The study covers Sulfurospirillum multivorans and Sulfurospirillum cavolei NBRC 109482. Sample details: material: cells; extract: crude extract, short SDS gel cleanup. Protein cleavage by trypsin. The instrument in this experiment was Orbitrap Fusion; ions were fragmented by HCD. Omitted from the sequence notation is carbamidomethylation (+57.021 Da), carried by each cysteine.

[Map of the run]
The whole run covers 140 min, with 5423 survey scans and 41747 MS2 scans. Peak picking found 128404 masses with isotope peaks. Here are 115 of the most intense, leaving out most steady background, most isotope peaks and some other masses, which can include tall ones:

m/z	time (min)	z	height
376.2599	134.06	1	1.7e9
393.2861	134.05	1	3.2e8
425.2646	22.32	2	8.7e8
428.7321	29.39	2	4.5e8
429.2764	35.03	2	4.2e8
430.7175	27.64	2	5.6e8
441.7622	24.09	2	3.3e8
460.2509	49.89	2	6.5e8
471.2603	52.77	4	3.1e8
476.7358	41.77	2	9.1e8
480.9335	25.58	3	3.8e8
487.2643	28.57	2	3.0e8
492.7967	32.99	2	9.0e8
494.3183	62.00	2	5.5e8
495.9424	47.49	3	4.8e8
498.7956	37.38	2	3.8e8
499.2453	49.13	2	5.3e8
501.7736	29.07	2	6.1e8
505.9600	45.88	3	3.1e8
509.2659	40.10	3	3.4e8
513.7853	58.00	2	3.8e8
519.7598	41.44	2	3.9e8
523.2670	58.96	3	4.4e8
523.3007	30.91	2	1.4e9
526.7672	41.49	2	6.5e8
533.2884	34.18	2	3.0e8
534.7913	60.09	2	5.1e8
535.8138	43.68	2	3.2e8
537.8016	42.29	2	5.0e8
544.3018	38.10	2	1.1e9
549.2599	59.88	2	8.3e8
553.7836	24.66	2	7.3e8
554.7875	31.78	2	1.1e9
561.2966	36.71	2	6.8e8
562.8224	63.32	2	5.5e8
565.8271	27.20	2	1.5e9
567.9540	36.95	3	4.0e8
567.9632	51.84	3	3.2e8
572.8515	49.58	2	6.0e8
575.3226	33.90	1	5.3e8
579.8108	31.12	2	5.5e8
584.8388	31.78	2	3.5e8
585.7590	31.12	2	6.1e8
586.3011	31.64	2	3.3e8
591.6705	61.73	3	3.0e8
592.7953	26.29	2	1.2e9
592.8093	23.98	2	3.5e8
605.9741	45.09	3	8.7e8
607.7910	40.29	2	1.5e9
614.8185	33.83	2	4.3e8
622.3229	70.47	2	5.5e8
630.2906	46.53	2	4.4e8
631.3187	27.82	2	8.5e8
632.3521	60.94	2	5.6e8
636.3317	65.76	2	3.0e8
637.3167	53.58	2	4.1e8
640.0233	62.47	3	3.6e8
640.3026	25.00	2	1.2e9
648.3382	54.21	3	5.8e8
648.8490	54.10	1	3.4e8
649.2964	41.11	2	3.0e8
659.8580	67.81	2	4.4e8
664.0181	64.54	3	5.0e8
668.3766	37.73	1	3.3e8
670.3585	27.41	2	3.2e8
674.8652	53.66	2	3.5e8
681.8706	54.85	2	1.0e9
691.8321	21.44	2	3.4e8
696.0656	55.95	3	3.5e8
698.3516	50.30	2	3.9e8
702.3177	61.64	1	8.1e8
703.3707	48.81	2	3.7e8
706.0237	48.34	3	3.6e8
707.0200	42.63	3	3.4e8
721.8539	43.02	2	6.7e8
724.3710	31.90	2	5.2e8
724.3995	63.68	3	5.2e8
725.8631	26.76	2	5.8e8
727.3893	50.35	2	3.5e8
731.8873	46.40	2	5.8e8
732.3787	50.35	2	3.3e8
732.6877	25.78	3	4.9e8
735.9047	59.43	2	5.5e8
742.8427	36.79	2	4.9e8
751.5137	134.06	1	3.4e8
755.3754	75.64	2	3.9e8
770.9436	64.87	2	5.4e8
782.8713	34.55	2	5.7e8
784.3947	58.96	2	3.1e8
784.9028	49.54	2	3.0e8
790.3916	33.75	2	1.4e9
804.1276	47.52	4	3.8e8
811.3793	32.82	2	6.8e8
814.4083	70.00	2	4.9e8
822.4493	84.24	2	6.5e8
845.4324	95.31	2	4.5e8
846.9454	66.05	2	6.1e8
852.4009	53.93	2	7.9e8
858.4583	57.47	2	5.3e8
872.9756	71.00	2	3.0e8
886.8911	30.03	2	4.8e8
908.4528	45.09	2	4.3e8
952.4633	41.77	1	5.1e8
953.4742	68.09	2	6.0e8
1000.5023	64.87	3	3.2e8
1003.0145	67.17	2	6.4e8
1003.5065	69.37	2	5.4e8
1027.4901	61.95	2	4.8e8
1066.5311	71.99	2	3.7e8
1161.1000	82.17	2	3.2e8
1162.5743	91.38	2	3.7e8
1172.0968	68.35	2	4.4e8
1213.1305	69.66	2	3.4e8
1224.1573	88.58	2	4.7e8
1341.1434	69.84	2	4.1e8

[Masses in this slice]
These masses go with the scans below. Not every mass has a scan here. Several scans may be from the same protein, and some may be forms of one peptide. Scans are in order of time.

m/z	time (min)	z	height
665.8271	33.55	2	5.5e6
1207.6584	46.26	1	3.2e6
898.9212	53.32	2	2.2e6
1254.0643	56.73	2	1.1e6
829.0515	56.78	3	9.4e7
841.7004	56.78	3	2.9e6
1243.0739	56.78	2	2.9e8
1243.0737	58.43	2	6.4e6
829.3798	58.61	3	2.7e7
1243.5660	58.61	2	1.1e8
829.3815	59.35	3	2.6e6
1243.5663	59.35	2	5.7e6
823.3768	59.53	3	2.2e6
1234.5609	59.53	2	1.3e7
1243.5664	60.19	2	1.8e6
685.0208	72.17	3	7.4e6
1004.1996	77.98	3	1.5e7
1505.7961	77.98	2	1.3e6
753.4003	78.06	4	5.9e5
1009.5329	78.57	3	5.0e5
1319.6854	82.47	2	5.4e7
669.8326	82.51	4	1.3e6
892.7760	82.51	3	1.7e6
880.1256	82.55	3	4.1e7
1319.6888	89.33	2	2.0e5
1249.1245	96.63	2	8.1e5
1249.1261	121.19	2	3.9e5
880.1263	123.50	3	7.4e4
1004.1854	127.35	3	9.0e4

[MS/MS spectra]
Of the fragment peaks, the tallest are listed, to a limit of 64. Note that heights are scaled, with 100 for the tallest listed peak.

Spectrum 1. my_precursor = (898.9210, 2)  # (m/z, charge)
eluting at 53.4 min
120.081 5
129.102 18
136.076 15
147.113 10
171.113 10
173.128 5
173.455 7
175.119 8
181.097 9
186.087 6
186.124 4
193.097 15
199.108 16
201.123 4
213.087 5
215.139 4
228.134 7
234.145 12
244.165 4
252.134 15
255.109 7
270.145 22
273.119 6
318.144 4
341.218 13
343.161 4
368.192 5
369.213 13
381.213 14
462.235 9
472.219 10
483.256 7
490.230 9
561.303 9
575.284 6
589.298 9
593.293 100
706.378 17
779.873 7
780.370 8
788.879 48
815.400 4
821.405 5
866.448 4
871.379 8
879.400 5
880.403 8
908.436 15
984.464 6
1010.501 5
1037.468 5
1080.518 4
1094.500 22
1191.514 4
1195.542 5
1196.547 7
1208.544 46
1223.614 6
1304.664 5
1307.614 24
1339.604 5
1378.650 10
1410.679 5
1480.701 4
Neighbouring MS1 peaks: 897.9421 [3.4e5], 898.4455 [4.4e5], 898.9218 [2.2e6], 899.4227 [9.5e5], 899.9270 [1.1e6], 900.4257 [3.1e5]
Interpretation: GYPTAVNGESDIPDFSK
Probability correct: 0.99
Protein: Outer membrane porin (SMUL_0627, A0AA86ALN7)
Peaks accounted for: 593.293 y5, 788.879 y15++, 1208.544 y11, 1307.614 y12, 1094.500 y10, 270.145 internal-PTA, 129.102 y1-H2O, 706.378 y6, 199.108 internal-PT, 193.097 a2, 908.436 y8, 252.134 internal-PTA-H2O, 136.076 Y immonium, 381.213 y3, 369.213 internal-PTAV, 234.145 y2, 171.113 internal-AV, 147.113 y1, 472.219 b5-H2O, 1378.650 y13, 490.230 b5, 181.097 internal-PT-H2O, 462.235 a5, 589.298 b6, 561.303 a6, 780.370 y15-NH3++, 779.873 y15-H2O++, 483.256 internal-PTAVN, 575.284 y5-H2O, 120.081 F immonium, 213.087 internal-PD, 821.405 y7, 1191.514 y11-NH3, 318.144 b3

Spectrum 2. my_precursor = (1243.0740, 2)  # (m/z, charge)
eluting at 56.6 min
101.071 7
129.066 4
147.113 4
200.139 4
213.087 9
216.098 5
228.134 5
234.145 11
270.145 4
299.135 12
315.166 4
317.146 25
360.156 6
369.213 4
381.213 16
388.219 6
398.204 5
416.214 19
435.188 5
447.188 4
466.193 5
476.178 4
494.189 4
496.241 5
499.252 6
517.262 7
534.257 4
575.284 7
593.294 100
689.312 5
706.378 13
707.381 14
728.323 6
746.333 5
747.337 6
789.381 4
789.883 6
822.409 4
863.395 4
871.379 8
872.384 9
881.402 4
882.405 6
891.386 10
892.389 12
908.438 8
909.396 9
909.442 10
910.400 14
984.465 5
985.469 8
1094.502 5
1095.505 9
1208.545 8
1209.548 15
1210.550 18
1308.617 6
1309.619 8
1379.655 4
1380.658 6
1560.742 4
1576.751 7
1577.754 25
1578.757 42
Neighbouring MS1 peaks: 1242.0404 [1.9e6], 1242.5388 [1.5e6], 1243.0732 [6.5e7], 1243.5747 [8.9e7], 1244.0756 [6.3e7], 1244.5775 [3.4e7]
Against scan 1, the neutral mass is about 688.31 Da heavier. Shared peaks include scan 1's y1, y2, y3, y5, y6, y8, y10 and y11.
Interpretation: TSQVTGDGYPTAVNGESDIPDFSK
Probability correct: 0.99
Protein: Outer membrane porin (SMUL_0627, A0AA86ALN7)
Peaks accounted for: 593.294 y5, 317.146 b3, 416.214 b4, 381.213 y3, 706.378 y6, 299.135 b3-H2O, 234.145 y2, 891.386 b9-H2O, 909.396 b9, 213.087 internal-PD, 1208.545 y11, 908.438 y8, 575.284 y5-H2O, 101.071 Q immonium, 517.262 b5, 1576.751 y15, 360.156 internal-PDF, 499.252 b5-H2O, 728.323 b8-H2O, 388.219 a4, 216.098 internal-SQ, 746.333 b8, 689.312 b7, 496.241 y4, 398.204 b4-H2O, 228.134 internal-QV, 1094.502 y10, 447.188 internal-PDFS, 369.213 internal-PTAV, 881.402 a9, 270.145 internal-PTA, 147.113 y1, 200.139 internal-QV-CO, 315.166 internal-SQV

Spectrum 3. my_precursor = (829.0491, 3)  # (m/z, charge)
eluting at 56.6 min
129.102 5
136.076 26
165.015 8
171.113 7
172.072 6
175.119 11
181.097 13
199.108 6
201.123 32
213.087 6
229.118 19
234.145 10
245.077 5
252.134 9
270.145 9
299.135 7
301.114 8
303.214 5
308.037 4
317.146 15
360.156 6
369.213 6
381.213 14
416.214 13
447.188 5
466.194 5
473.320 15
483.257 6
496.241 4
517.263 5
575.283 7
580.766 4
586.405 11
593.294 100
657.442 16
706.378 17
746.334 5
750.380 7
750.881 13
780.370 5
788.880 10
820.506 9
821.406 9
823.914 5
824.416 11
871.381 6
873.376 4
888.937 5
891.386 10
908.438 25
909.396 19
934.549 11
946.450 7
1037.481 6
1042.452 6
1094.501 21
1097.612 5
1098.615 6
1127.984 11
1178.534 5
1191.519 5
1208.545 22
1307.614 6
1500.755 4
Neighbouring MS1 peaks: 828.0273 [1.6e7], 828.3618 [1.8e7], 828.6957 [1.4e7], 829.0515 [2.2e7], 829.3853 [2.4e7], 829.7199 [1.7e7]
The same neutral mass as scan 2, at another charge and at about the same time. Shared peaks include scan 2's y2, y3, y4, y5, y6, y8, y10 and y11.
Interpretation: TSQVTGDGYPTAVNGESDIPDFSK
Probability correct: 0.99
Protein: Outer membrane porin (SMUL_0627, A0AA86ALN7)
Peaks accounted for: 593.294 y5, 201.123 internal-VT, 136.076 Y immonium, 908.438 y8, 1208.545 y11, 1094.501 y10, 229.118 internal-DI, 909.396 b9, 706.378 y6, 317.146 b3, 381.213 y3, 416.214 b4, 181.097 internal-PT-H2O, 788.880 y15++, 891.386 b9-H2O, 234.145 y2, 821.406 y7, 252.134 internal-PTA-H2O, 270.145 internal-PTA, 301.114 internal-NGE, 575.283 y5-H2O, 299.135 b3-H2O, 171.113 internal-AV, 199.108 internal-PT, 369.213 internal-PTAV, 213.087 internal-PD, 483.257 internal-PTAVN, 1037.481 y9, 360.156 internal-PDF, 172.072 internal-NG, 1307.614 y12, 746.334 b8, 1178.534 b12, 780.370 y15-NH3++, 1191.519 y11-NH3, 447.188 internal-PDFS, 517.263 b5, 129.102 y1-H2O, 496.241 y4

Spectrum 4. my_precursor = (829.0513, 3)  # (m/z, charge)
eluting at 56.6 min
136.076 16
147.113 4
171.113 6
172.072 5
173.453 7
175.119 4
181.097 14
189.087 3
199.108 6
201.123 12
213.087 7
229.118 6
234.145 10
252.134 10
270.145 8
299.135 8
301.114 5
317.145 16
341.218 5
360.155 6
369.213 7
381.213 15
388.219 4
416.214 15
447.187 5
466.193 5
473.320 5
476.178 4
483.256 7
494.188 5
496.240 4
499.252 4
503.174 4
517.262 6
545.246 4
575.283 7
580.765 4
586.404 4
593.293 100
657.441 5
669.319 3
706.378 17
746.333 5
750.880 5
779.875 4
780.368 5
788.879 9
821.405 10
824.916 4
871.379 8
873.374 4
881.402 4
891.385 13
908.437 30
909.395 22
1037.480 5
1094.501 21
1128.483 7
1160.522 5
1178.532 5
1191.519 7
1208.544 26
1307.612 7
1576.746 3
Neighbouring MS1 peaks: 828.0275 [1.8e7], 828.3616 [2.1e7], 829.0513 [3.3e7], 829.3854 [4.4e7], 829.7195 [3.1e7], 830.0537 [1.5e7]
The same neutral mass as scan 2, in a different charge state and at about the same time. Recurring here: that scan's y3, y4, y5, y6, y8, y10, y11 and y15.
Interpretation: TSQVTGDGYPTAVNGESDIPDFSK
Probability correct: 0.99
Protein: Outer membrane porin (SMUL_0627, A0AA86ALN7)
Peaks accounted for: 593.293 y5, 908.437 y8, 1208.544 y11, 909.395 b9, 1094.501 y10, 706.378 y6, 317.145 b3, 136.076 Y immonium, 416.214 b4, 381.213 y3, 181.097 internal-PT-H2O, 891.385 b9-H2O, 201.123 internal-VT, 821.405 y7, 252.134 internal-PTA-H2O, 234.145 y2, 788.879 y15++, 270.145 internal-PTA, 299.135 b3-H2O, 213.087 internal-PD, 575.283 y5-H2O, 369.213 internal-PTAV, 1307.612 y12, 483.256 internal-PTAVN, 1191.519 y11-NH3, 229.118 internal-DI, 171.113 internal-AV, 360.155 internal-PDF, 199.108 internal-PT, 517.262 b5, 1037.480 y9, 1178.532 b12, 301.114 internal-NGE, 746.333 b8, 1160.522 b12-H2O, 780.368 y15-NH3++, 172.072 internal-NG, 447.187 internal-PDFS, 496.240 y4, 779.875 y15-H2O++, 388.219 a4, 147.113 y1, 499.252 b5-H2O, 881.402 a9, 189.087 b2, 1576.746 y15

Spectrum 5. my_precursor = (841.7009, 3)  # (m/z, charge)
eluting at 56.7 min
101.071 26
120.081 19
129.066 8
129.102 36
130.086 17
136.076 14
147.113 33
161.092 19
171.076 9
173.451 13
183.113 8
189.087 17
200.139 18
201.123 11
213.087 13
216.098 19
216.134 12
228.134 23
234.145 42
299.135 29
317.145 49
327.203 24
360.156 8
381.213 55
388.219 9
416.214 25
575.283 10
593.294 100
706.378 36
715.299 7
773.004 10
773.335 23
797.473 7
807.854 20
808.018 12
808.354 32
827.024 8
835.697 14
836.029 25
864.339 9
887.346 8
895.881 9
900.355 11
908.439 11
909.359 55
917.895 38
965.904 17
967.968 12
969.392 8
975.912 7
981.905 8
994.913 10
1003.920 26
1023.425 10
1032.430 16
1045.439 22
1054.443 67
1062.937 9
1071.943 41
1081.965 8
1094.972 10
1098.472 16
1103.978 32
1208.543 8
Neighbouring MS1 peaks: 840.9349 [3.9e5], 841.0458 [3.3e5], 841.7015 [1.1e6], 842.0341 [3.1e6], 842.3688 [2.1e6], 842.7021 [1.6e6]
Interpretation: unknown

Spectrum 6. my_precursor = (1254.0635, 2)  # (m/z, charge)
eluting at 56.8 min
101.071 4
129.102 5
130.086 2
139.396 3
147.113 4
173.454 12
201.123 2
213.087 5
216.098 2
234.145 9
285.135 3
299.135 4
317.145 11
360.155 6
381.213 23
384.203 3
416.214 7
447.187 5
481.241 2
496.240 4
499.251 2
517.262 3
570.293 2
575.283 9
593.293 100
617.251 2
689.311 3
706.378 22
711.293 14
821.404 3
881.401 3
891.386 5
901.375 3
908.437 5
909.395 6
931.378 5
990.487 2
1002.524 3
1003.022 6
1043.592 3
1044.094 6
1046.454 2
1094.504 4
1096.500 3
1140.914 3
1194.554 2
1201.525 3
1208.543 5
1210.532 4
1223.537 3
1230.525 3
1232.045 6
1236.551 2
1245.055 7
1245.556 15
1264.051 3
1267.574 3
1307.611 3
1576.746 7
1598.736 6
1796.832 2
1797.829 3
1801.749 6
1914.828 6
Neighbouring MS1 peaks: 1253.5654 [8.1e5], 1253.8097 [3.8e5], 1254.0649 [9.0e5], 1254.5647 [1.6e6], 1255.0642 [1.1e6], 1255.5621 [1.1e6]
Interpretation: unassigned

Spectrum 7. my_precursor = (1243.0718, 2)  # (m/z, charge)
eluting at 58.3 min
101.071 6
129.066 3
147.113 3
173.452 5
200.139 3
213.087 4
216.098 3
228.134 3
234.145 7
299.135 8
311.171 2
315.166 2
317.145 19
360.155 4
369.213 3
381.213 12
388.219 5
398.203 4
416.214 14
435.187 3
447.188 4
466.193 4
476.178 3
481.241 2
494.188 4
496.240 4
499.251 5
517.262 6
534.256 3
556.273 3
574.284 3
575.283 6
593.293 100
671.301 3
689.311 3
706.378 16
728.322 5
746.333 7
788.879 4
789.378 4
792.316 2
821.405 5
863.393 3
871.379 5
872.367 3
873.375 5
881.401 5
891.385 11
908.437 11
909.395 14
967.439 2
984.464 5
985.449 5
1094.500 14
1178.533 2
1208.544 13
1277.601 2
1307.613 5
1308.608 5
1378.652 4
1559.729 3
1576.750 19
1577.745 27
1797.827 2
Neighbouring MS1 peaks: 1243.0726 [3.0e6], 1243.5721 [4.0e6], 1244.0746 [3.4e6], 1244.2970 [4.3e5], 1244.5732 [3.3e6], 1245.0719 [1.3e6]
The same neutral mass as scan 4, in a different charge state, but 2 min later. The peaks in common include that scan's y6, y7, y8, y10, y11, y12, y15 and y15++.
Interpretation: TSQVTGDGYPTAVNGESDIPDFSK
Probability correct: 0.99
Protein: Outer membrane porin (SMUL_0627, A0AA86ALN7)
Peaks accounted for: 593.293 y5, 1577.745 y15 M+1, 317.145 b3, 1576.750 y15, 706.378 y6, 416.214 b4, 909.395 b9, 1094.500 y10, 1208.544 y11, 381.213 y3, 891.385 b9-H2O, 908.437 y8, 299.135 b3-H2O, 746.333 b8, 234.145 y2, 101.071 Q immonium, 517.262 b5, 575.283 y5-H2O, 728.322 b8-H2O, 388.219 a4, 1308.608 y12 M+1, 1307.613 y12, 499.251 b5-H2O, 881.401 a9, 821.405 y7, 789.378 y15++ M+1, 496.240 y4, 1378.652 y13, 213.087 internal-PD, 788.879 y15++, 360.155 internal-PDF, 398.203 b4-H2O, 447.188 internal-PDFS, 689.311 b7, 216.098 internal-SQ, 574.284 b6, 556.273 b6-H2O, 671.301 b7-H2O, 1559.729 y15-NH3, 369.213 internal-PTAV, 228.134 internal-QV, 147.113 y1, 200.139 internal-QV-CO, 315.166 internal-SQV, 1277.601 b13, 1178.533 b12

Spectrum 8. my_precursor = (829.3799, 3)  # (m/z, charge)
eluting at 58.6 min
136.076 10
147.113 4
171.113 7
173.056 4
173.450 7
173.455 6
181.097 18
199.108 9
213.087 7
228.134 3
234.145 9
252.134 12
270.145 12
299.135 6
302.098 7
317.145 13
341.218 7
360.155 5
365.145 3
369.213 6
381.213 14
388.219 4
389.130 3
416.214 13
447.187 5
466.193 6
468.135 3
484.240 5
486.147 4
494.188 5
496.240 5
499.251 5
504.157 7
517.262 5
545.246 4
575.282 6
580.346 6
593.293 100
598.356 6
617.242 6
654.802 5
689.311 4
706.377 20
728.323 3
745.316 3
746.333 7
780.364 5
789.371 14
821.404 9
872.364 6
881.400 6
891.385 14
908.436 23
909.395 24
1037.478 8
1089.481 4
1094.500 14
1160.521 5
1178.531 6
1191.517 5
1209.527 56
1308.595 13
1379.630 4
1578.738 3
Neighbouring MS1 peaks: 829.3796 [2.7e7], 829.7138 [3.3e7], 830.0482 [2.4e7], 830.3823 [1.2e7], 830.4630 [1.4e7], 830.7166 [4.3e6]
Relative to scan 2, the neutral mass is about 0.98 Da heavier. Shared peaks include that scan's y1, y2, y3, y4, y5, y6, y8 and y10. Shifted by that mass: scan 2's y11 to 1209.527.
Interpretation: TSQVTGDGYPTAVN[Deamidated]GESDIPDFSK
Probability correct: 0.99
Protein: Outer membrane porin (SMUL_0627, A0AA86ALN7)
Peaks accounted for: 593.293 y5, 1209.527 y11, 909.395 b9, 908.436 y8, 706.377 y6, 181.097 internal-PT-H2O, 1094.500 y10, 789.371 y15++, 381.213 y3, 891.385 b9-H2O, 416.214 b4, 317.145 b3, 1308.595 y12, 252.134 internal-PTA-H2O, 270.145 internal-PTA, 136.076 Y immonium, 821.404 y7, 234.145 y2, 199.108 internal-PT, 1037.478 y9, 746.333 b8, 302.098 internal-N[Deamidated]GE, 171.113 internal-AV, 213.087 internal-PD, 881.400 a9, 369.213 internal-PTAV, 299.135 b3-H2O, 1178.531 b12, 575.282 y5-H2O, 1191.517 y11-H2O, 360.155 internal-PDF, 654.802 y12++, 484.240 internal-PTAVN[Deamidated], 780.364 y15-H2O++, 517.262 b5, 496.240 y4, 447.187 internal-PDFS, 1160.521 b12-H2O, 499.251 b5-H2O, 388.219 a4, 1379.630 y13, 1089.481 b11-H2O, 147.113 y1, 689.311 b7, 173.056 internal-GD, 728.323 b8-H2O, 389.130 internal-N[Deamidated]GES, 228.134 internal-QV

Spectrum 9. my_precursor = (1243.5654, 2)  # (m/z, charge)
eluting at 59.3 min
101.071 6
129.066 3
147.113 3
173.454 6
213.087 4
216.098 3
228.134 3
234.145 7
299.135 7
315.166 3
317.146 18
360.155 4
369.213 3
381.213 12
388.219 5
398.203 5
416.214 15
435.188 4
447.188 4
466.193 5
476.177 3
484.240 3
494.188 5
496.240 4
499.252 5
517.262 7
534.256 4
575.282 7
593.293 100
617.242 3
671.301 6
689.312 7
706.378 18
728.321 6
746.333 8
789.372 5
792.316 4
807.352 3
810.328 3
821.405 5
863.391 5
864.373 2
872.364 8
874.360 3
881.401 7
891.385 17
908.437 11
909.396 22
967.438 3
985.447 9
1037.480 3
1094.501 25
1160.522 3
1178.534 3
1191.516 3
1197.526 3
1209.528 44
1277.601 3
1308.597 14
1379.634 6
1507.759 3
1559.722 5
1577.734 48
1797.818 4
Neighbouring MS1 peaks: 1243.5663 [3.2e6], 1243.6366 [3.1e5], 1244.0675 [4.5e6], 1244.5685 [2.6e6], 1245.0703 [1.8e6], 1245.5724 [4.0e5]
The same neutral mass as scan 8, at another charge. Shared peaks include scan 8's y7, y8, y9, y10, y11, y12, y13 and y15++.
Interpretation: TSQVTGDGYPTAVN[Deamidated]GESDIPDFSK
Probability correct: 0.99
Protein: Outer membrane porin (SMUL_0627, A0AA86ALN7)
Peaks accounted for: 593.293 y5, 1577.734 y15, 1209.528 y11, 1094.501 y10, 909.396 b9, 317.146 b3, 706.378 y6, 891.385 b9-H2O, 416.214 b4, 1308.597 y12, 381.213 y3, 908.437 y8, 746.333 b8, 517.262 b5, 299.135 b3-H2O, 689.312 b7, 234.145 y2, 881.401 a9, 575.282 y5-H2O, 1379.634 y13, 101.071 Q immonium, 728.321 b8-H2O, 671.301 b7-H2O, 789.372 y15++, 1559.722 y15-H2O, 499.252 b5-H2O, 398.203 b4-H2O, 821.405 y7, 388.219 a4, 447.188 internal-PDFS, 1797.818 y17, 496.240 y4, 213.087 internal-PD, 360.155 internal-PDF, 369.213 internal-PTAV, 1277.601 b13, 1178.534 b12, 147.113 y1, 315.166 internal-SQV, 216.098 internal-SQ, 1037.480 y9, 228.134 internal-QV, 484.240 internal-PTAVN[Deamidated], 1191.516 y11-H2O, 1160.522 b12-H2O

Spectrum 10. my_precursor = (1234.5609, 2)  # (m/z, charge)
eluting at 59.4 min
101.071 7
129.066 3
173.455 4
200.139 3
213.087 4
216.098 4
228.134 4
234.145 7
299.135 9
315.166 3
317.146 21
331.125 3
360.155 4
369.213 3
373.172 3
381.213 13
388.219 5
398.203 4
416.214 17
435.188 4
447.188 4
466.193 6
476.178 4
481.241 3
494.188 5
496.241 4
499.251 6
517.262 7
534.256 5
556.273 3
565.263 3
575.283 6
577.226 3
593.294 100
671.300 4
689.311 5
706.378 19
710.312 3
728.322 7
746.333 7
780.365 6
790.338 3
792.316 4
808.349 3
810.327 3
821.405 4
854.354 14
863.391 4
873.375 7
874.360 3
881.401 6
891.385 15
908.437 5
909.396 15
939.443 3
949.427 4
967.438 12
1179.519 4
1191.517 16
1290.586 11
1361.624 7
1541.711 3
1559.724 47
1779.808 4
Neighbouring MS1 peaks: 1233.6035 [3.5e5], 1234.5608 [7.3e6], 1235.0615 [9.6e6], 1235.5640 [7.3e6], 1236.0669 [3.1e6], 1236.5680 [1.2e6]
Compared with scan 3, the neutral mass is about 17.02 Da lighter. The peaks in common include scan 3's b9, y2, y3, y4, y5, y6, y7 and y8. Moved by the same mass, divided by the ion's charge: scan 3's y11 to 1191.517, y12 to 1290.586, y15++ to 780.365.
Interpretation: TSQVTGDGYPTAVN[Ammonia-loss]GESDIPDFSK
Probability correct: 0.70
Lower-ranked matches: other (0.30)
Protein: Outer membrane porin (SMUL_0627, A0AA86ALN7), if the peptide is right
Peaks accounted for: 593.294 y5, 1559.724 y15, 317.146 b3, 706.378 y6, 416.214 b4, 1191.517 y11, 891.385 b9-H2O, 909.396 b9, 381.213 y3, 1290.586 y12, 299.135 b3-H2O, 1361.624 y13, 746.333 b8, 728.322 b8-H2O, 517.262 b5, 234.145 y2, 101.071 Q immonium, 780.365 y15++, 575.283 y5-H2O, 881.401 y17-H2O++, 499.251 b5-H2O, 689.311 b7, 388.219 a4, 908.437 y8, 671.300 b7-H2O, 496.241 y4, 398.203 b4-H2O, 228.134 internal-QV, 360.155 internal-PDF, 216.098 internal-SQ, 1779.808 y17, 213.087 internal-PD, 821.405 y7, 447.188 internal-PDFS, 369.213 internal-PTAV, 315.166 internal-SQV, 331.125 internal-TGDG, 556.273 b6-H2O, 1541.711 y15-H2O, 200.139 internal-QV-CO, 373.172 internal-VTGD

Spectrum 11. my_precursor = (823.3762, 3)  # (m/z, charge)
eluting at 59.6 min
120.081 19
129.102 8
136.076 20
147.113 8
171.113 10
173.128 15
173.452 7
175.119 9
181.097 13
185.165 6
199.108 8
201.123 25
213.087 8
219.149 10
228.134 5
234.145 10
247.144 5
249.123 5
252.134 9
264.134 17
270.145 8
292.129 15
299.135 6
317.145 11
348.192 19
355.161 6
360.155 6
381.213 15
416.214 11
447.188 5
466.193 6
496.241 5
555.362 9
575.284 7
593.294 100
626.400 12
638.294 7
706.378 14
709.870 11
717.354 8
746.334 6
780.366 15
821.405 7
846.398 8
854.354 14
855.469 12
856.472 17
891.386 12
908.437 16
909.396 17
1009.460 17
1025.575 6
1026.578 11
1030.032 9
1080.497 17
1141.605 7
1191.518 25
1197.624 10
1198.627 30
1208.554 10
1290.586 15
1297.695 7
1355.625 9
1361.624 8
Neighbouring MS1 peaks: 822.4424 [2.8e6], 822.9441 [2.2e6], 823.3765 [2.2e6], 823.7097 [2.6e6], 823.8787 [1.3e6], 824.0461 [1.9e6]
Compared with scan 3, this peptide measures about 17.02 Da lighter. Shared peaks include scan 3's b9, y2, y3, y4, y5, y6, y7 and y8. Moved by the same mass, divided by the ion's charge: scan 3's y11 to 1191.518, y12 to 1290.586, y15++ to 780.366.
Interpretation: TSQVTGDGYPTAVN[Ammonia-loss]GESDIPDFSK
Probability correct: 0.70
Lower-ranked matches: other (0.30)
Protein: Outer membrane porin (SMUL_0627, A0AA86ALN7), if the peptide is right
Peaks accounted for: 593.294 y5, 1191.518 y11, 201.123 internal-VT, 136.076 Y immonium, 120.081 F immonium, 909.396 b9, 908.437 y8, 1290.586 y12, 780.366 y15++, 173.128 internal-VT-CO, 381.213 y3, 706.378 y6, 181.097 internal-PT-H2O, 891.386 b9-H2O, 317.145 b3, 416.214 b4, 234.145 y2, 171.113 internal-AV, 252.134 internal-PTA-H2O, 129.102 y1-H2O, 213.087 internal-PD, 199.108 internal-PT, 147.113 y1, 1361.624 y13, 270.145 internal-PTA, 821.405 y7, 575.284 y5-H2O, 746.334 b8, 299.135 b3-H2O, 360.155 internal-PDF, 496.241 y4, 447.188 internal-PDFS, 228.134 internal-QV

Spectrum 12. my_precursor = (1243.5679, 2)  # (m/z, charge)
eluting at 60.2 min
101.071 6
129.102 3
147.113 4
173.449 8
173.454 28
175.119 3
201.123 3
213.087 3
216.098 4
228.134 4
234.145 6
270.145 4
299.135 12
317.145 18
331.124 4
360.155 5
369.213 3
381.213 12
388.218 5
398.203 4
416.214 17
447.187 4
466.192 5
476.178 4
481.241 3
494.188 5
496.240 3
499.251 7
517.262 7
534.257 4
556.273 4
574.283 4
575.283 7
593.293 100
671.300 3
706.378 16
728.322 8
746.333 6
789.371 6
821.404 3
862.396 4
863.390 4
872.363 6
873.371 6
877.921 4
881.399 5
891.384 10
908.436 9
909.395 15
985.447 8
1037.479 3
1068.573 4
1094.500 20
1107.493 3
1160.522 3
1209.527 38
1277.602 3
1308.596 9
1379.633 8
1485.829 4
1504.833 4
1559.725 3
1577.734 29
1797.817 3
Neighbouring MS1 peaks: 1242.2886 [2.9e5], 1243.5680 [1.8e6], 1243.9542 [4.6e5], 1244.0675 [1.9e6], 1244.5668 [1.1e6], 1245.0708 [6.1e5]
Same neutral mass as scan 8, at another charge, but 2 min later. The peaks in common include that scan's y7, y8, y9, y10, y11, y12, y13 and y15++.
Interpretation: TSQVTGDGYPTAVN[Deamidated]GESDIPDFSK
Probability correct: 0.99
Protein: Outer membrane porin (SMUL_0627, A0AA86ALN7)
Peaks accounted for: 593.293 y5, 1209.527 y11, 1577.734 y15, 1094.500 y10, 317.145 b3, 416.214 b4, 706.378 y6, 909.395 b9, 381.213 y3, 299.135 b3-H2O, 891.384 b9-H2O, 1308.596 y12, 908.436 y8, 728.322 b8-H2O, 1379.633 y13, 517.262 b5, 575.283 y5-H2O, 499.251 b5-H2O, 101.071 Q immonium, 234.145 y2, 746.333 b8, 789.371 y15++, 388.218 a4, 881.399 a9, 360.155 internal-PDF, 147.113 y1, 447.187 internal-PDFS, 574.283 b6, 331.124 internal-TGDG, 228.134 internal-QV, 270.145 internal-PTA, 398.203 b4-H2O, 216.098 internal-SQ, 862.396 y16-NH3++, 556.273 b6-H2O, 1037.479 y9, 496.240 y4, 821.404 y7, 1277.602 b13, 201.123 internal-VT, 129.102 y1-H2O, 369.213 internal-PTAV, 213.087 internal-PD, 1107.493 b11, 1160.522 b12-H2O, 1797.817 y17, 1559.725 y15-H2O, 671.300 b7-H2O

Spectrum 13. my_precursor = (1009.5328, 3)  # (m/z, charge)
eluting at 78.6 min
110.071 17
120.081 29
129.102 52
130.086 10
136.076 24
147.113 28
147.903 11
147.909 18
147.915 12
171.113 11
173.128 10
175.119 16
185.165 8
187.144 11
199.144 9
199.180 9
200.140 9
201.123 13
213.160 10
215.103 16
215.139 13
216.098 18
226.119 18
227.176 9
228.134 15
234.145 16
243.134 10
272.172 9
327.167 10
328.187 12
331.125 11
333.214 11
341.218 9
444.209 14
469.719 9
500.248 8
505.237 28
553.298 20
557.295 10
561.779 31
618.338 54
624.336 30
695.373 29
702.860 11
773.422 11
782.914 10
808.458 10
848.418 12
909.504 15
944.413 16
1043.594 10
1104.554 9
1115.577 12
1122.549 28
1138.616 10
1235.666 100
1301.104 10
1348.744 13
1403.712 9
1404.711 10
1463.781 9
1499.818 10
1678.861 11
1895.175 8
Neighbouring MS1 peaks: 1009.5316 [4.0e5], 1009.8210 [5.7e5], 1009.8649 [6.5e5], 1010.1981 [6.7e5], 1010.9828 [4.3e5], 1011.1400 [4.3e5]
Interpretation: M[Oxidation]IKESFEGALLLNTDLPQTTLAAGYVSK
Probability correct: 0.99
Protein: Outer membrane porin (SMUL_0627, A0AA86ALN7)
Peaks accounted for: 1235.666 y12, 618.338 y12++, 129.102 y1-H2O, 561.779 b10++, 624.336 y6, 120.081 F immonium, 695.373 y7, 147.113 y1, 505.237 b9++, 1122.549 b10, 136.076 Y immonium, 553.298 y5, 216.098 internal-NT, 226.119 internal-PQ, 234.145 y2, 228.134 internal-LN, 909.504 y9, 444.209 internal-LNTD, 215.139 internal-TL, 331.125 internal-NTD, 187.144 internal-TL-CO, 333.214 y3, 1499.818 b14-CH4SO, 808.458 y8, 1138.616 y11, 782.914 y15++, 327.167 internal-PQT, 130.086 y1-NH3, 200.140 internal-LN-CO, 227.176 internal-LL, 469.719 b8++, 341.218 internal-LLN, 1463.781 y14, 199.180 internal-LL-CO

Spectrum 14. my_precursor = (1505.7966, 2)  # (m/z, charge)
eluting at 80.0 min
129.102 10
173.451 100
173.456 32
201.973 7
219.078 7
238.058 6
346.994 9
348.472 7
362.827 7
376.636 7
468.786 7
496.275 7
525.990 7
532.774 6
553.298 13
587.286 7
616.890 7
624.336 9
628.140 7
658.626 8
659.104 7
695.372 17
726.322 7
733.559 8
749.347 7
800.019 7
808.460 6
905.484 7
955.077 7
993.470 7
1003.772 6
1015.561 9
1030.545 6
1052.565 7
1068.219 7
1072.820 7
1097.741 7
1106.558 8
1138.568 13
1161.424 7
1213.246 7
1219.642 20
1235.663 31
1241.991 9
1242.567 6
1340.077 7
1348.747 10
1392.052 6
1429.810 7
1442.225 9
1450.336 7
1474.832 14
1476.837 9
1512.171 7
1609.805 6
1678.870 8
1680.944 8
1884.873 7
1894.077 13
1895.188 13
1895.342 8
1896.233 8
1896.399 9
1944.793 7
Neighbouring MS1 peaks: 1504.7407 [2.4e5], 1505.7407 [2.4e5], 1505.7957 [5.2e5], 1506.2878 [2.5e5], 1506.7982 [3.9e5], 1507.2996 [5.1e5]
Relative to scan 13, the neutral mass is about 16.00 Da lighter. The peaks in common include scan 13's y5, y6, y7, y8 and y12. Moved by the same mass: that scan's b10 to 1106.558.
Interpretation: MIKESFEGALLLNTDLPQTTLAAGYVSK
Probability correct: 0.90
Protein: Outer membrane porin (SMUL_0627, A0AA86ALN7)
Peaks accounted for: 1235.663 y12, 1219.642 b11, 695.372 y7, 553.298 y5, 1348.747 y13, 129.102 y1-H2O, 624.336 y6, 1106.558 b10, 1678.870 y16, 993.470 b9, 496.275 y4, 808.460 y8

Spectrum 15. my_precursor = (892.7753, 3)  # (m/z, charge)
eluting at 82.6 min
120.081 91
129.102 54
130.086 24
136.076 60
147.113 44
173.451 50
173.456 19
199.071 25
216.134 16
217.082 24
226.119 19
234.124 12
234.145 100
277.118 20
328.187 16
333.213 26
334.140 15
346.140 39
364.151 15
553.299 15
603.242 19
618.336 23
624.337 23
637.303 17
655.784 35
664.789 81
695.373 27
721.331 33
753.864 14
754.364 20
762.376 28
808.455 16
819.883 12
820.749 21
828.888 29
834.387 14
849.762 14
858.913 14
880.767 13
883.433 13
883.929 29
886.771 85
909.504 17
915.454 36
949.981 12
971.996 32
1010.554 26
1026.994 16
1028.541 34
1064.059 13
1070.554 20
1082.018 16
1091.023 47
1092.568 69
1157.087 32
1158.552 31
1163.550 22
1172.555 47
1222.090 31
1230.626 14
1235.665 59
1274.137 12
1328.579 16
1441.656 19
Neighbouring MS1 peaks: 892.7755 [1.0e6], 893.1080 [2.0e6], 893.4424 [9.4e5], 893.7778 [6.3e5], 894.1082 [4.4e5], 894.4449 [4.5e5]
Compared with scan 14, the neutral mass is about 334.27 Da lighter. Shared peaks include scan 14's y5, y6, y7, y8 and y12.
Interpretation: ESFEGALLLNTDLPQTTLAAGYVSK with a calcium ion in place of two protons (+37.947 Da); the site is not settled
Probability correct: 0.90
Protein: Outer membrane porin (SMUL_0627, A0AA86ALN7)
Peaks accounted for: 234.145 y2, 120.081 F immonium, 886.771 precursor-H2O+++, 1092.568 y21++, 136.076 Y immonium, 1235.665 y12, 129.102 y1-H2O, 147.113 y1, 346.140 b3-H2O, 915.454 y17++, 1028.541 y19++, 971.996 y18++, 1157.087 y22++, 695.373 y7, 1010.554 y10, 333.213 y3, 199.071 b2-H2O, 217.082 b2, 130.086 y1-NH3, 624.337 y6, 618.336 y12++, 820.749 y23+++, 277.118 internal-FE, 226.119 internal-PQ, 1441.656 b13, 603.242 b6-H2O, 909.504 y9, 808.455 y8, 1328.579 b12, 216.134 y2-H2O, 364.151 b3, 553.299 y5, 334.140 internal-FEG, 858.913 y16++, 1230.626 y23++, 849.762 y24+++, 1064.059 y20++, 1274.137 y24++

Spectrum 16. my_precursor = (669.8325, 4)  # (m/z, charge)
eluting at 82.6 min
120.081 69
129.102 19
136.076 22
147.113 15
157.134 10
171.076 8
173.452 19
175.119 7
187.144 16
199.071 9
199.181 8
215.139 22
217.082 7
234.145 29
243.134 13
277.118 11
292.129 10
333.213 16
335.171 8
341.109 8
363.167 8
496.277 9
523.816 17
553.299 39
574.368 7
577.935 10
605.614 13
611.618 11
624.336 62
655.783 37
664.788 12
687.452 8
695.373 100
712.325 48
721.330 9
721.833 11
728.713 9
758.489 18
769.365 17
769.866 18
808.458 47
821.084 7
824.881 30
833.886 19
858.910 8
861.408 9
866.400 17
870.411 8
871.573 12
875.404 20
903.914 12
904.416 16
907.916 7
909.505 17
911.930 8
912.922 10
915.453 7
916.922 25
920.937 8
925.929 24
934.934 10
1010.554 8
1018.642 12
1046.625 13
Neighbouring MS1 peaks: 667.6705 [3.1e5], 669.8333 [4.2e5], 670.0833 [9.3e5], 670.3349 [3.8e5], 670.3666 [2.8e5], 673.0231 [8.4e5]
The same neutral mass as scan 15, at another charge and at about the same time. The peaks in common include that scan's y5, y6, y7, y8, y9, y10, y16++ and y17++.
Interpretation: ESFEGALLLNTDLPQTTLAAGYVSK plus a calcium ion in place of two protons (+37.947 Da), site not determined
Probability correct: 0.90
Protein: Outer membrane porin (SMUL_0627, A0AA86ALN7)
Peaks accounted for: 695.373 y7, 120.081 F immonium, 624.336 y6, 808.458 y8, 553.299 y5, 234.145 y2, 215.139 internal-TL, 136.076 Y immonium, 129.102 y1-H2O, 909.505 y9, 187.144 internal-TL-CO, 333.213 y3, 147.113 y1, 277.118 internal-FE, 292.129 internal-AGY, 496.277 y4, 199.071 b2-H2O, 858.910 y16++, 363.167 internal-AAGY, 1010.554 y10, 915.453 y17++, 217.082 b2

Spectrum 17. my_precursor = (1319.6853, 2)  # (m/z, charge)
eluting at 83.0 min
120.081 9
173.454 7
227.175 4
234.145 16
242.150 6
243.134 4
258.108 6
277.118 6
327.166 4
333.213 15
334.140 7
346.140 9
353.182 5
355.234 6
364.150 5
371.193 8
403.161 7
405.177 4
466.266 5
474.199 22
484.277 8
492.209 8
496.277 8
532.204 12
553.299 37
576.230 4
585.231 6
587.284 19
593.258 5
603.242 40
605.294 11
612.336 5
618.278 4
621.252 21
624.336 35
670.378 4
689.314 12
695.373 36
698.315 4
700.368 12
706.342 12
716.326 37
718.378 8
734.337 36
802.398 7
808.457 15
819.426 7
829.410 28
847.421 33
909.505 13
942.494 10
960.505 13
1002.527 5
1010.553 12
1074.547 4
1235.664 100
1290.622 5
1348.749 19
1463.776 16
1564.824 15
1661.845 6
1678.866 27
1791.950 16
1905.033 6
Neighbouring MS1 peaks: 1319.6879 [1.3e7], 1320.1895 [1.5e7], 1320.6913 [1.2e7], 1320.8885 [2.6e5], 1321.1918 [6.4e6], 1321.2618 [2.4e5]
Compared with scan 16, the neutral mass is about 37.94 Da lighter. Recurring here: scan 16's y3, y4, y5, y6, y7, y8, y9 and y10.
Interpretation: ESFEGALLLNTDLPQTTLAAGYVSK
Probability correct: 0.98
Protein: Outer membrane porin (SMUL_0627, A0AA86ALN7)
Peaks accounted for: 1235.664 y12, 603.242 b6-H2O, 553.299 y5, 716.326 b7-H2O, 695.373 y7, 734.337 b7, 624.336 y6, 847.421 b8, 829.410 b8-H2O, 1678.866 y16, 621.252 b6, 1348.749 y13, 234.145 y2, 1463.776 y14, 1791.950 y17, 333.213 y3, 1564.824 y15, 808.457 y8, 960.505 b9, 909.505 y9, 532.204 b5-H2O, 706.342 a7, 1010.553 y10, 942.494 b9-H2O, 346.140 b3-H2O, 120.081 F immonium, 496.277 y4, 371.193 internal-EGAL, 334.140 internal-FEG, 819.426 a8, 355.234 internal-GALL, 258.108 internal-EGA, 277.118 internal-FE, 1905.033 y18, 1661.845 y16-NH3, 242.150 internal-GAL, 593.258 a6, 1290.622 b12, 612.336 internal-PQTTLA, 364.150 b3, 1074.547 b10, 227.175 internal-LL, 405.177 internal-FEGA, 327.166 internal-PQT

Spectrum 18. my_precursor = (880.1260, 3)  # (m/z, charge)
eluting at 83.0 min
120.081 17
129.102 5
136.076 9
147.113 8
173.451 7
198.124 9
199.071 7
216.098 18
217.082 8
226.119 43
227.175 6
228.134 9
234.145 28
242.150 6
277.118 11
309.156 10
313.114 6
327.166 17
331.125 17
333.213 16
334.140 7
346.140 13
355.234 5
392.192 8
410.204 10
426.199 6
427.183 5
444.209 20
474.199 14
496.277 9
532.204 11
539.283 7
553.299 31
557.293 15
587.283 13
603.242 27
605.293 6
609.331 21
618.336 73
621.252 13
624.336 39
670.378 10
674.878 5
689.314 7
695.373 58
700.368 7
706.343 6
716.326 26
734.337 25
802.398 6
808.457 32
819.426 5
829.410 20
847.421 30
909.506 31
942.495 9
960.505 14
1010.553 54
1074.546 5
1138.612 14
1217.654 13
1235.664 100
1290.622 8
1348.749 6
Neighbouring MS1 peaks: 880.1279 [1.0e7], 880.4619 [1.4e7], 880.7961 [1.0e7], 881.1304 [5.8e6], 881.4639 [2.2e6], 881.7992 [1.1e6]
The same neutral mass as scan 17, in a different charge state and at about the same time. The peaks in common include scan 17's y5, y6, y7, y8, y9, y10, y12 and y13.
Interpretation: ESFEGALLLNTDLPQTTLAAGYVSK
Probability correct: 0.99
Protein: Outer membrane porin (SMUL_0627, A0AA86ALN7)
Peaks accounted for: 1235.664 y12, 618.336 y12++, 695.373 y7, 1010.553 y10, 226.119 internal-PQ, 624.336 y6, 808.457 y8, 909.506 y9, 553.299 y5, 847.421 b8, 234.145 y2, 603.242 b6-H2O, 716.326 b7-H2O, 734.337 b7, 609.331 y12-H2O++, 829.410 b8-H2O, 444.209 internal-LNTD, 216.098 internal-NT, 120.081 F immonium, 327.166 internal-PQT, 331.125 internal-NTD, 333.213 y3, 1138.612 y11, 960.505 b9, 346.140 b3-H2O, 621.252 b6, 1217.654 y12-H2O, 532.204 b5-H2O, 277.118 internal-FE, 309.156 internal-PQT-H2O, 942.495 b9-H2O, 198.124 internal-PQ-CO, 228.134 internal-LN, 496.277 y4, 136.076 Y immonium, 217.082 b2, 1290.622 b12, 147.113 y1, 199.071 b2-H2O, 334.140 internal-FEG, 706.343 a7, 227.175 internal-LL, 1348.749 y13, 242.150 internal-GAL, 313.114 internal-NTD-H2O, 129.102 y1-H2O, 355.234 internal-GALL, 819.426 a8, 674.878 y13++, 1074.546 b10

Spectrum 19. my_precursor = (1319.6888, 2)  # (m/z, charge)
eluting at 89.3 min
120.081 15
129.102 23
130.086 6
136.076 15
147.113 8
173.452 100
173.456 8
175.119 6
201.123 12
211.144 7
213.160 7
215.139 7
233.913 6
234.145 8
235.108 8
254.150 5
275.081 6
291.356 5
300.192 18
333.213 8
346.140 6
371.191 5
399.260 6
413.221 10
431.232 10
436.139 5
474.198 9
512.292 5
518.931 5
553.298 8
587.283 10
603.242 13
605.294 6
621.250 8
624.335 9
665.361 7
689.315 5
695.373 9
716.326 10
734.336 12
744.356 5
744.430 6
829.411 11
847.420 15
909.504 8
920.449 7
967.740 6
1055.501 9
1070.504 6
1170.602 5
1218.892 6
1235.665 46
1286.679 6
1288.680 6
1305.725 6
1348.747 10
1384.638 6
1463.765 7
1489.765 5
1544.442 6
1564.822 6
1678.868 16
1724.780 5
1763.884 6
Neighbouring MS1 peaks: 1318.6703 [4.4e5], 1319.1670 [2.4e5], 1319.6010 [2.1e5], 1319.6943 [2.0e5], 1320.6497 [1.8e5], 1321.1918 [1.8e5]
The same neutral mass as scan 18, at another charge, but 6 min later. Recurring here: that scan's y2, y3, y5, y6, y7, y9, y12 and y13.
Interpretation: ESFEGALLLNTDLPQTTLAAGYVSK
Probability correct: 0.99
Protein: Outer membrane porin (SMUL_0627, A0AA86ALN7)
Peaks accounted for: 1235.665 y12, 129.102 y1-H2O, 1678.868 y16, 120.081 F immonium, 847.420 b8, 136.076 Y immonium, 603.242 b6-H2O, 734.336 b7, 829.411 b8-H2O, 1348.747 y13, 716.326 b7-H2O, 695.373 y7, 624.335 y6, 909.504 y9, 553.298 y5, 234.145 y2, 147.113 y1, 333.213 y3, 621.250 b6, 1463.765 y14, 130.086 y1-NH3, 346.140 b3-H2O, 1564.822 y15, 371.191 internal-EGAL

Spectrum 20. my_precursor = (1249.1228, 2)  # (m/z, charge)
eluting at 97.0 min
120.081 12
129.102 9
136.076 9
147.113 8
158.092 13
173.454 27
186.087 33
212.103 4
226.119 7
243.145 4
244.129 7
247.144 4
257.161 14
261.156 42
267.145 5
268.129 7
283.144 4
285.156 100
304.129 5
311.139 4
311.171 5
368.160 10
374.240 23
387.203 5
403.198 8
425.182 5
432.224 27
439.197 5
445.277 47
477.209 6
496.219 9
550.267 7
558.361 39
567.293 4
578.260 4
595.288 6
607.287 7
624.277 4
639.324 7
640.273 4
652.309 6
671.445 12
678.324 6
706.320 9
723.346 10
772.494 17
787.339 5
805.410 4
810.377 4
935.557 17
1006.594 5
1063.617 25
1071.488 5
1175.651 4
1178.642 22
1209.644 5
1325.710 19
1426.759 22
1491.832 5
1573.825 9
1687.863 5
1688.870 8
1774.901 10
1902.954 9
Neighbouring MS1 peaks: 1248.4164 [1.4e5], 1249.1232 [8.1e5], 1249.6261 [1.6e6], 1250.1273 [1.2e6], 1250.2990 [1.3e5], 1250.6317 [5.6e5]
Interpretation: NAVFYGASNFTFDGAYTILAINK
Probability correct: 0.99
Protein: Outer membrane porin (SMUL_0627, A0AA86ALN7)
Peaks accounted for: 285.156 b3, 445.277 y4, 261.156 y2, 558.361 y5, 186.087 b2, 432.224 b4, 1063.617 y10, 374.240 y3, 1426.759 y13, 1178.642 y11, 1325.710 y12, 772.494 y7, 935.557 y8, 257.161 a3, 158.092 a2, 671.445 y6, 120.081 F immonium, 723.346 b7, 1774.901 y16, 368.160 internal-FYG, 1573.825 y14, 129.102 y1-H2O, 1902.954 y18, 706.320 b7-NH3, 136.076 Y immonium, 1688.870 y15 M+1, 147.113 y1, 268.129 b3-NH3, 244.129 y2-NH3, 595.288 b5, 652.309 b6, 267.145 b3-H2O, 1071.488 b10, 1687.863 y15, 1006.594 y9, 439.197 internal-FYGA, 567.293 a5, 311.139 internal-FY, 243.145 y2-H2O, 247.144 internal-VF, 810.377 b8, 283.144 internal-FY-CO, 578.260 b5-NH3

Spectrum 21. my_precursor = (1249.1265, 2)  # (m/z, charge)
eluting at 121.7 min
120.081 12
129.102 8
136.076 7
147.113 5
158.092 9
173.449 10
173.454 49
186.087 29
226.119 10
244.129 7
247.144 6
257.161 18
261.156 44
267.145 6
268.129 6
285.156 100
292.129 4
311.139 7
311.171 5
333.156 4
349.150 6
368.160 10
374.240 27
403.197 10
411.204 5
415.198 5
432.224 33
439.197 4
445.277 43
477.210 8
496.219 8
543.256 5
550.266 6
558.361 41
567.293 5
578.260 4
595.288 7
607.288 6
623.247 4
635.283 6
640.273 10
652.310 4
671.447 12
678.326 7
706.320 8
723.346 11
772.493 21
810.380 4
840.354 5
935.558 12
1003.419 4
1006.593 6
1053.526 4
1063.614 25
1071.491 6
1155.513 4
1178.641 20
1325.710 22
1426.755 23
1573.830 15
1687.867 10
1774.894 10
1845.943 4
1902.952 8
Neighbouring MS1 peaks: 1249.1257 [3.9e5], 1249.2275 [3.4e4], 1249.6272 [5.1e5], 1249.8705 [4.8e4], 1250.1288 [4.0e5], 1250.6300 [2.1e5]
The same precursor as scan 20, but 25 min later. Shared peaks include that scan's y10, y11, y12, y13, y14, y15, y16 and y18.
Interpretation: NAVFYGASNFTFDGAYTILAINK
Probability correct: 0.99
Protein: Outer membrane porin (SMUL_0627, A0AA86ALN7)
Peaks accounted for: 285.156 b3, 261.156 y2, 445.277 y4, 558.361 y5, 432.224 b4, 186.087 b2, 374.240 y3, 1063.614 y10, 1426.755 y13, 1325.710 y12, 772.493 y7, 1178.641 y11, 257.161 a3, 1573.830 y14, 935.558 y8, 671.447 y6, 120.081 F immonium, 723.346 b7, 368.160 internal-FYG, 1774.894 y16, 1687.867 y15, 158.092 a2, 1902.952 y18, 129.102 y1-H2O, 706.320 b7-NH3, 311.139 internal-FY, 136.076 Y immonium, 595.288 b5, 244.129 y2-NH3, 635.283 b6-NH3, 247.144 internal-VF, 268.129 b3-NH3, 1006.593 y9, 267.145 b3-H2O, 349.150 internal-SNF, 1071.491 b10, 147.113 y1, 415.198 b4-NH3, 567.293 a5, 578.260 b5-NH3, 652.310 b6, 1845.943 y17, 810.380 b8, 439.197 internal-FYGA, 292.129 internal-YGA, 1155.513 b11-NH3

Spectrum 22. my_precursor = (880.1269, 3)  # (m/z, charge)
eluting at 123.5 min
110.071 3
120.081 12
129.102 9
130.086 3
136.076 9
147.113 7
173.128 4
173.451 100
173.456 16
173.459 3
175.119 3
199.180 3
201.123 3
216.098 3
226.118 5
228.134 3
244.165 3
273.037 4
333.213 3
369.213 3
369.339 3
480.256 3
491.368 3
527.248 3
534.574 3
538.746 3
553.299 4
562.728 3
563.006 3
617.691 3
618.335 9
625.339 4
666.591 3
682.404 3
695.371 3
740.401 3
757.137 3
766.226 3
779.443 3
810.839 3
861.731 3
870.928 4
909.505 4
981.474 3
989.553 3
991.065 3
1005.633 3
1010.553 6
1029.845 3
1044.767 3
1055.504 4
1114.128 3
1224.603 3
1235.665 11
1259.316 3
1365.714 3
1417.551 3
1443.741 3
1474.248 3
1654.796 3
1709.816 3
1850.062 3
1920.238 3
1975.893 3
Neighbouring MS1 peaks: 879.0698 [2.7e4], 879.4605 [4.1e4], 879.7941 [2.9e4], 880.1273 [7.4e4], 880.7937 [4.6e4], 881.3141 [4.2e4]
The same precursor as scan 18, but 41 min later. Shared peaks include scan 18's y1, y3, y5, y7, y9, y10, y12 and y12++.
Interpretation: ESFEGALLLNTDLPQTTLAAGYVSK
Probability correct: 0.90
Protein: Outer membrane porin (SMUL_0627, A0AA86ALN7)
Peaks accounted for: 120.081 F immonium, 1235.665 y12, 618.335 y12++, 136.076 Y immonium, 129.102 y1-H2O, 147.113 y1, 1010.553 y10, 553.299 y5, 909.505 y9, 695.371 y7, 333.213 y3, 130.086 y1-NH3

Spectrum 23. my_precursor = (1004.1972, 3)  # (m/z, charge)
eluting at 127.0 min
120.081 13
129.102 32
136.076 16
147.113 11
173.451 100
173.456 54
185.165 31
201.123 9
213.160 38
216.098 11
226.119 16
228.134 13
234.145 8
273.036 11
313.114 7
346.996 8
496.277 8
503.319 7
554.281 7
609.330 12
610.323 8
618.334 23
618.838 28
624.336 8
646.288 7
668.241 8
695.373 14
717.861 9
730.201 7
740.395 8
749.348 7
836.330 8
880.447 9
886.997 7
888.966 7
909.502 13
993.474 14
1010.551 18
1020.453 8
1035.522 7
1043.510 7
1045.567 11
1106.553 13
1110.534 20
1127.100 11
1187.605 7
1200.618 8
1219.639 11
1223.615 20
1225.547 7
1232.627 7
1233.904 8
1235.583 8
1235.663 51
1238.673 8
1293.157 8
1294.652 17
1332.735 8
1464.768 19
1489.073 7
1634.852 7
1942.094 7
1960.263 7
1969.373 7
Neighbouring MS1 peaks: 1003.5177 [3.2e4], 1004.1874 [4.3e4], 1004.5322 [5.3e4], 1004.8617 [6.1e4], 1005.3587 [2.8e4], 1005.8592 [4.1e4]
Same neutral mass as scan 14, in a different charge state, but 47 min later. Shared peaks include scan 14's b9, b10, b11, y4, y6, y7 and y12.
Interpretation: MIKESFEGALLLNTDLPQTTLAAGYVSK
Probability correct: 0.90
Protein: Outer membrane porin (SMUL_0627, A0AA86ALN7)
Peaks accounted for: 1235.663 y12, 129.102 y1-H2O, 618.838 y12++ M+1, 618.334 y12++, 1010.551 y10, 136.076 Y immonium, 993.474 b9, 695.373 y7, 1106.553 b10, 909.502 y9, 120.081 F immonium, 609.330 y12-H2O++, 1219.639 b11, 147.113 y1, 496.277 y4, 610.323 b11++, 624.336 y6, 234.145 y2
Likely interfering peptide: LVVDGQM[Oxidation]YGGLVQGIGLALTEDFDDLKK (3+), giving 213.160 b2, 503.319 y4, 880.447 y7, 1110.534 y9, 1223.615 y10, 1294.652 y11

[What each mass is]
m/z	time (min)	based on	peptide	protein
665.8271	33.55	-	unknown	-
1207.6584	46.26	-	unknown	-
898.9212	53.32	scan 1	GYPTAVNGESDIPDFSK	Outer membrane porin (A0AA86ALN7)
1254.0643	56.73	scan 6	unknown	-
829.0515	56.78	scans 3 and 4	TSQVTGDGYPTAVNGESDIPDFSK	Outer membrane porin (A0AA86ALN7)
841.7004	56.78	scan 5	unknown	-
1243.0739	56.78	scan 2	TSQVTGDGYPTAVNGESDIPDFSK	Outer membrane porin (A0AA86ALN7)
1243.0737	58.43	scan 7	TSQVTGDGYPTAVNGESDIPDFSK	Outer membrane porin (A0AA86ALN7)
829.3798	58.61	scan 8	TSQVTGDGYPTAVN[Deamidated]GESDIPDFSK	Outer membrane porin (A0AA86ALN7)
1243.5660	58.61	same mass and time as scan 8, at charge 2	TSQVTGDGYPTAVN[Deamidated]GESDIPDFSK	Outer membrane porin (A0AA86ALN7)
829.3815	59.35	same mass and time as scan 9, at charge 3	TSQVTGDGYPTAVN[Deamidated]GESDIPDFSK	Outer membrane porin (A0AA86ALN7)
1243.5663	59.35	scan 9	TSQVTGDGYPTAVN[Deamidated]GESDIPDFSK	Outer membrane porin (A0AA86ALN7)
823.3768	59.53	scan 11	TSQVTGDGYPTAVN[Ammonia-loss]GESDIPDFSK (uncertain)	Outer membrane porin (A0AA86ALN7), if the peptide is right
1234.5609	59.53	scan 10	TSQVTGDGYPTAVN[Ammonia-loss]GESDIPDFSK (uncertain)	Outer membrane porin (A0AA86ALN7), if the peptide is right
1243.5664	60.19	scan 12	TSQVTGDGYPTAVN[Deamidated]GESDIPDFSK	Outer membrane porin (A0AA86ALN7)
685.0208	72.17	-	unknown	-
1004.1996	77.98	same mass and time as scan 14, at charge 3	MIKESFEGALLLNTDLPQTTLAAGYVSK	Outer membrane porin (A0AA86ALN7)
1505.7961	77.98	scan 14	MIKESFEGALLLNTDLPQTTLAAGYVSK	Outer membrane porin (A0AA86ALN7)
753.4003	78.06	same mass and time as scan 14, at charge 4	MIKESFEGALLLNTDLPQTTLAAGYVSK	Outer membrane porin (A0AA86ALN7)
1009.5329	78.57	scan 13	M[Oxidation]IKESFEGALLLNTDLPQTTLAAGYVSK	Outer membrane porin (A0AA86ALN7)
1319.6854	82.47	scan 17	ESFEGALLLNTDLPQTTLAAGYVSK	Outer membrane porin (A0AA86ALN7)
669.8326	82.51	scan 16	ESFEGALLLNTDLPQTTLAAGYVSK with a calcium ion in place of two protons (+37.947 Da) (unlocalised)	Outer membrane porin (A0AA86ALN7)
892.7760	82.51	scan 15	ESFEGALLLNTDLPQTTLAAGYVSK plus a calcium ion in place of two protons (+37.947 Da), site not determined	Outer membrane porin (A0AA86ALN7)
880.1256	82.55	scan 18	ESFEGALLLNTDLPQTTLAAGYVSK	Outer membrane porin (A0AA86ALN7)
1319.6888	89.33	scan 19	ESFEGALLLNTDLPQTTLAAGYVSK	Outer membrane porin (A0AA86ALN7)
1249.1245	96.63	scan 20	NAVFYGASNFTFDGAYTILAINK	Outer membrane porin (A0AA86ALN7)
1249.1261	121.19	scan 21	NAVFYGASNFTFDGAYTILAINK	Outer membrane porin (A0AA86ALN7)
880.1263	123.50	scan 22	ESFEGALLLNTDLPQTTLAAGYVSK	Outer membrane porin (A0AA86ALN7)
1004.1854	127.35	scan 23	MIKESFEGALLLNTDLPQTTLAAGYVSK	Outer membrane porin (A0AA86ALN7)

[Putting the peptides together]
- Scans 1, 2, 3, 4, 7, 8, 9, 12, 13, 14, 15, 16, 17, 18, 19, 20, 21, 22 and 23: 5 peptides of Outer membrane porin (SMUL_0627, A0AA86ALN7). These scans cover residues 139-166 and 171-217 of its 442 residues. Scans 10 and 11 may belong here too.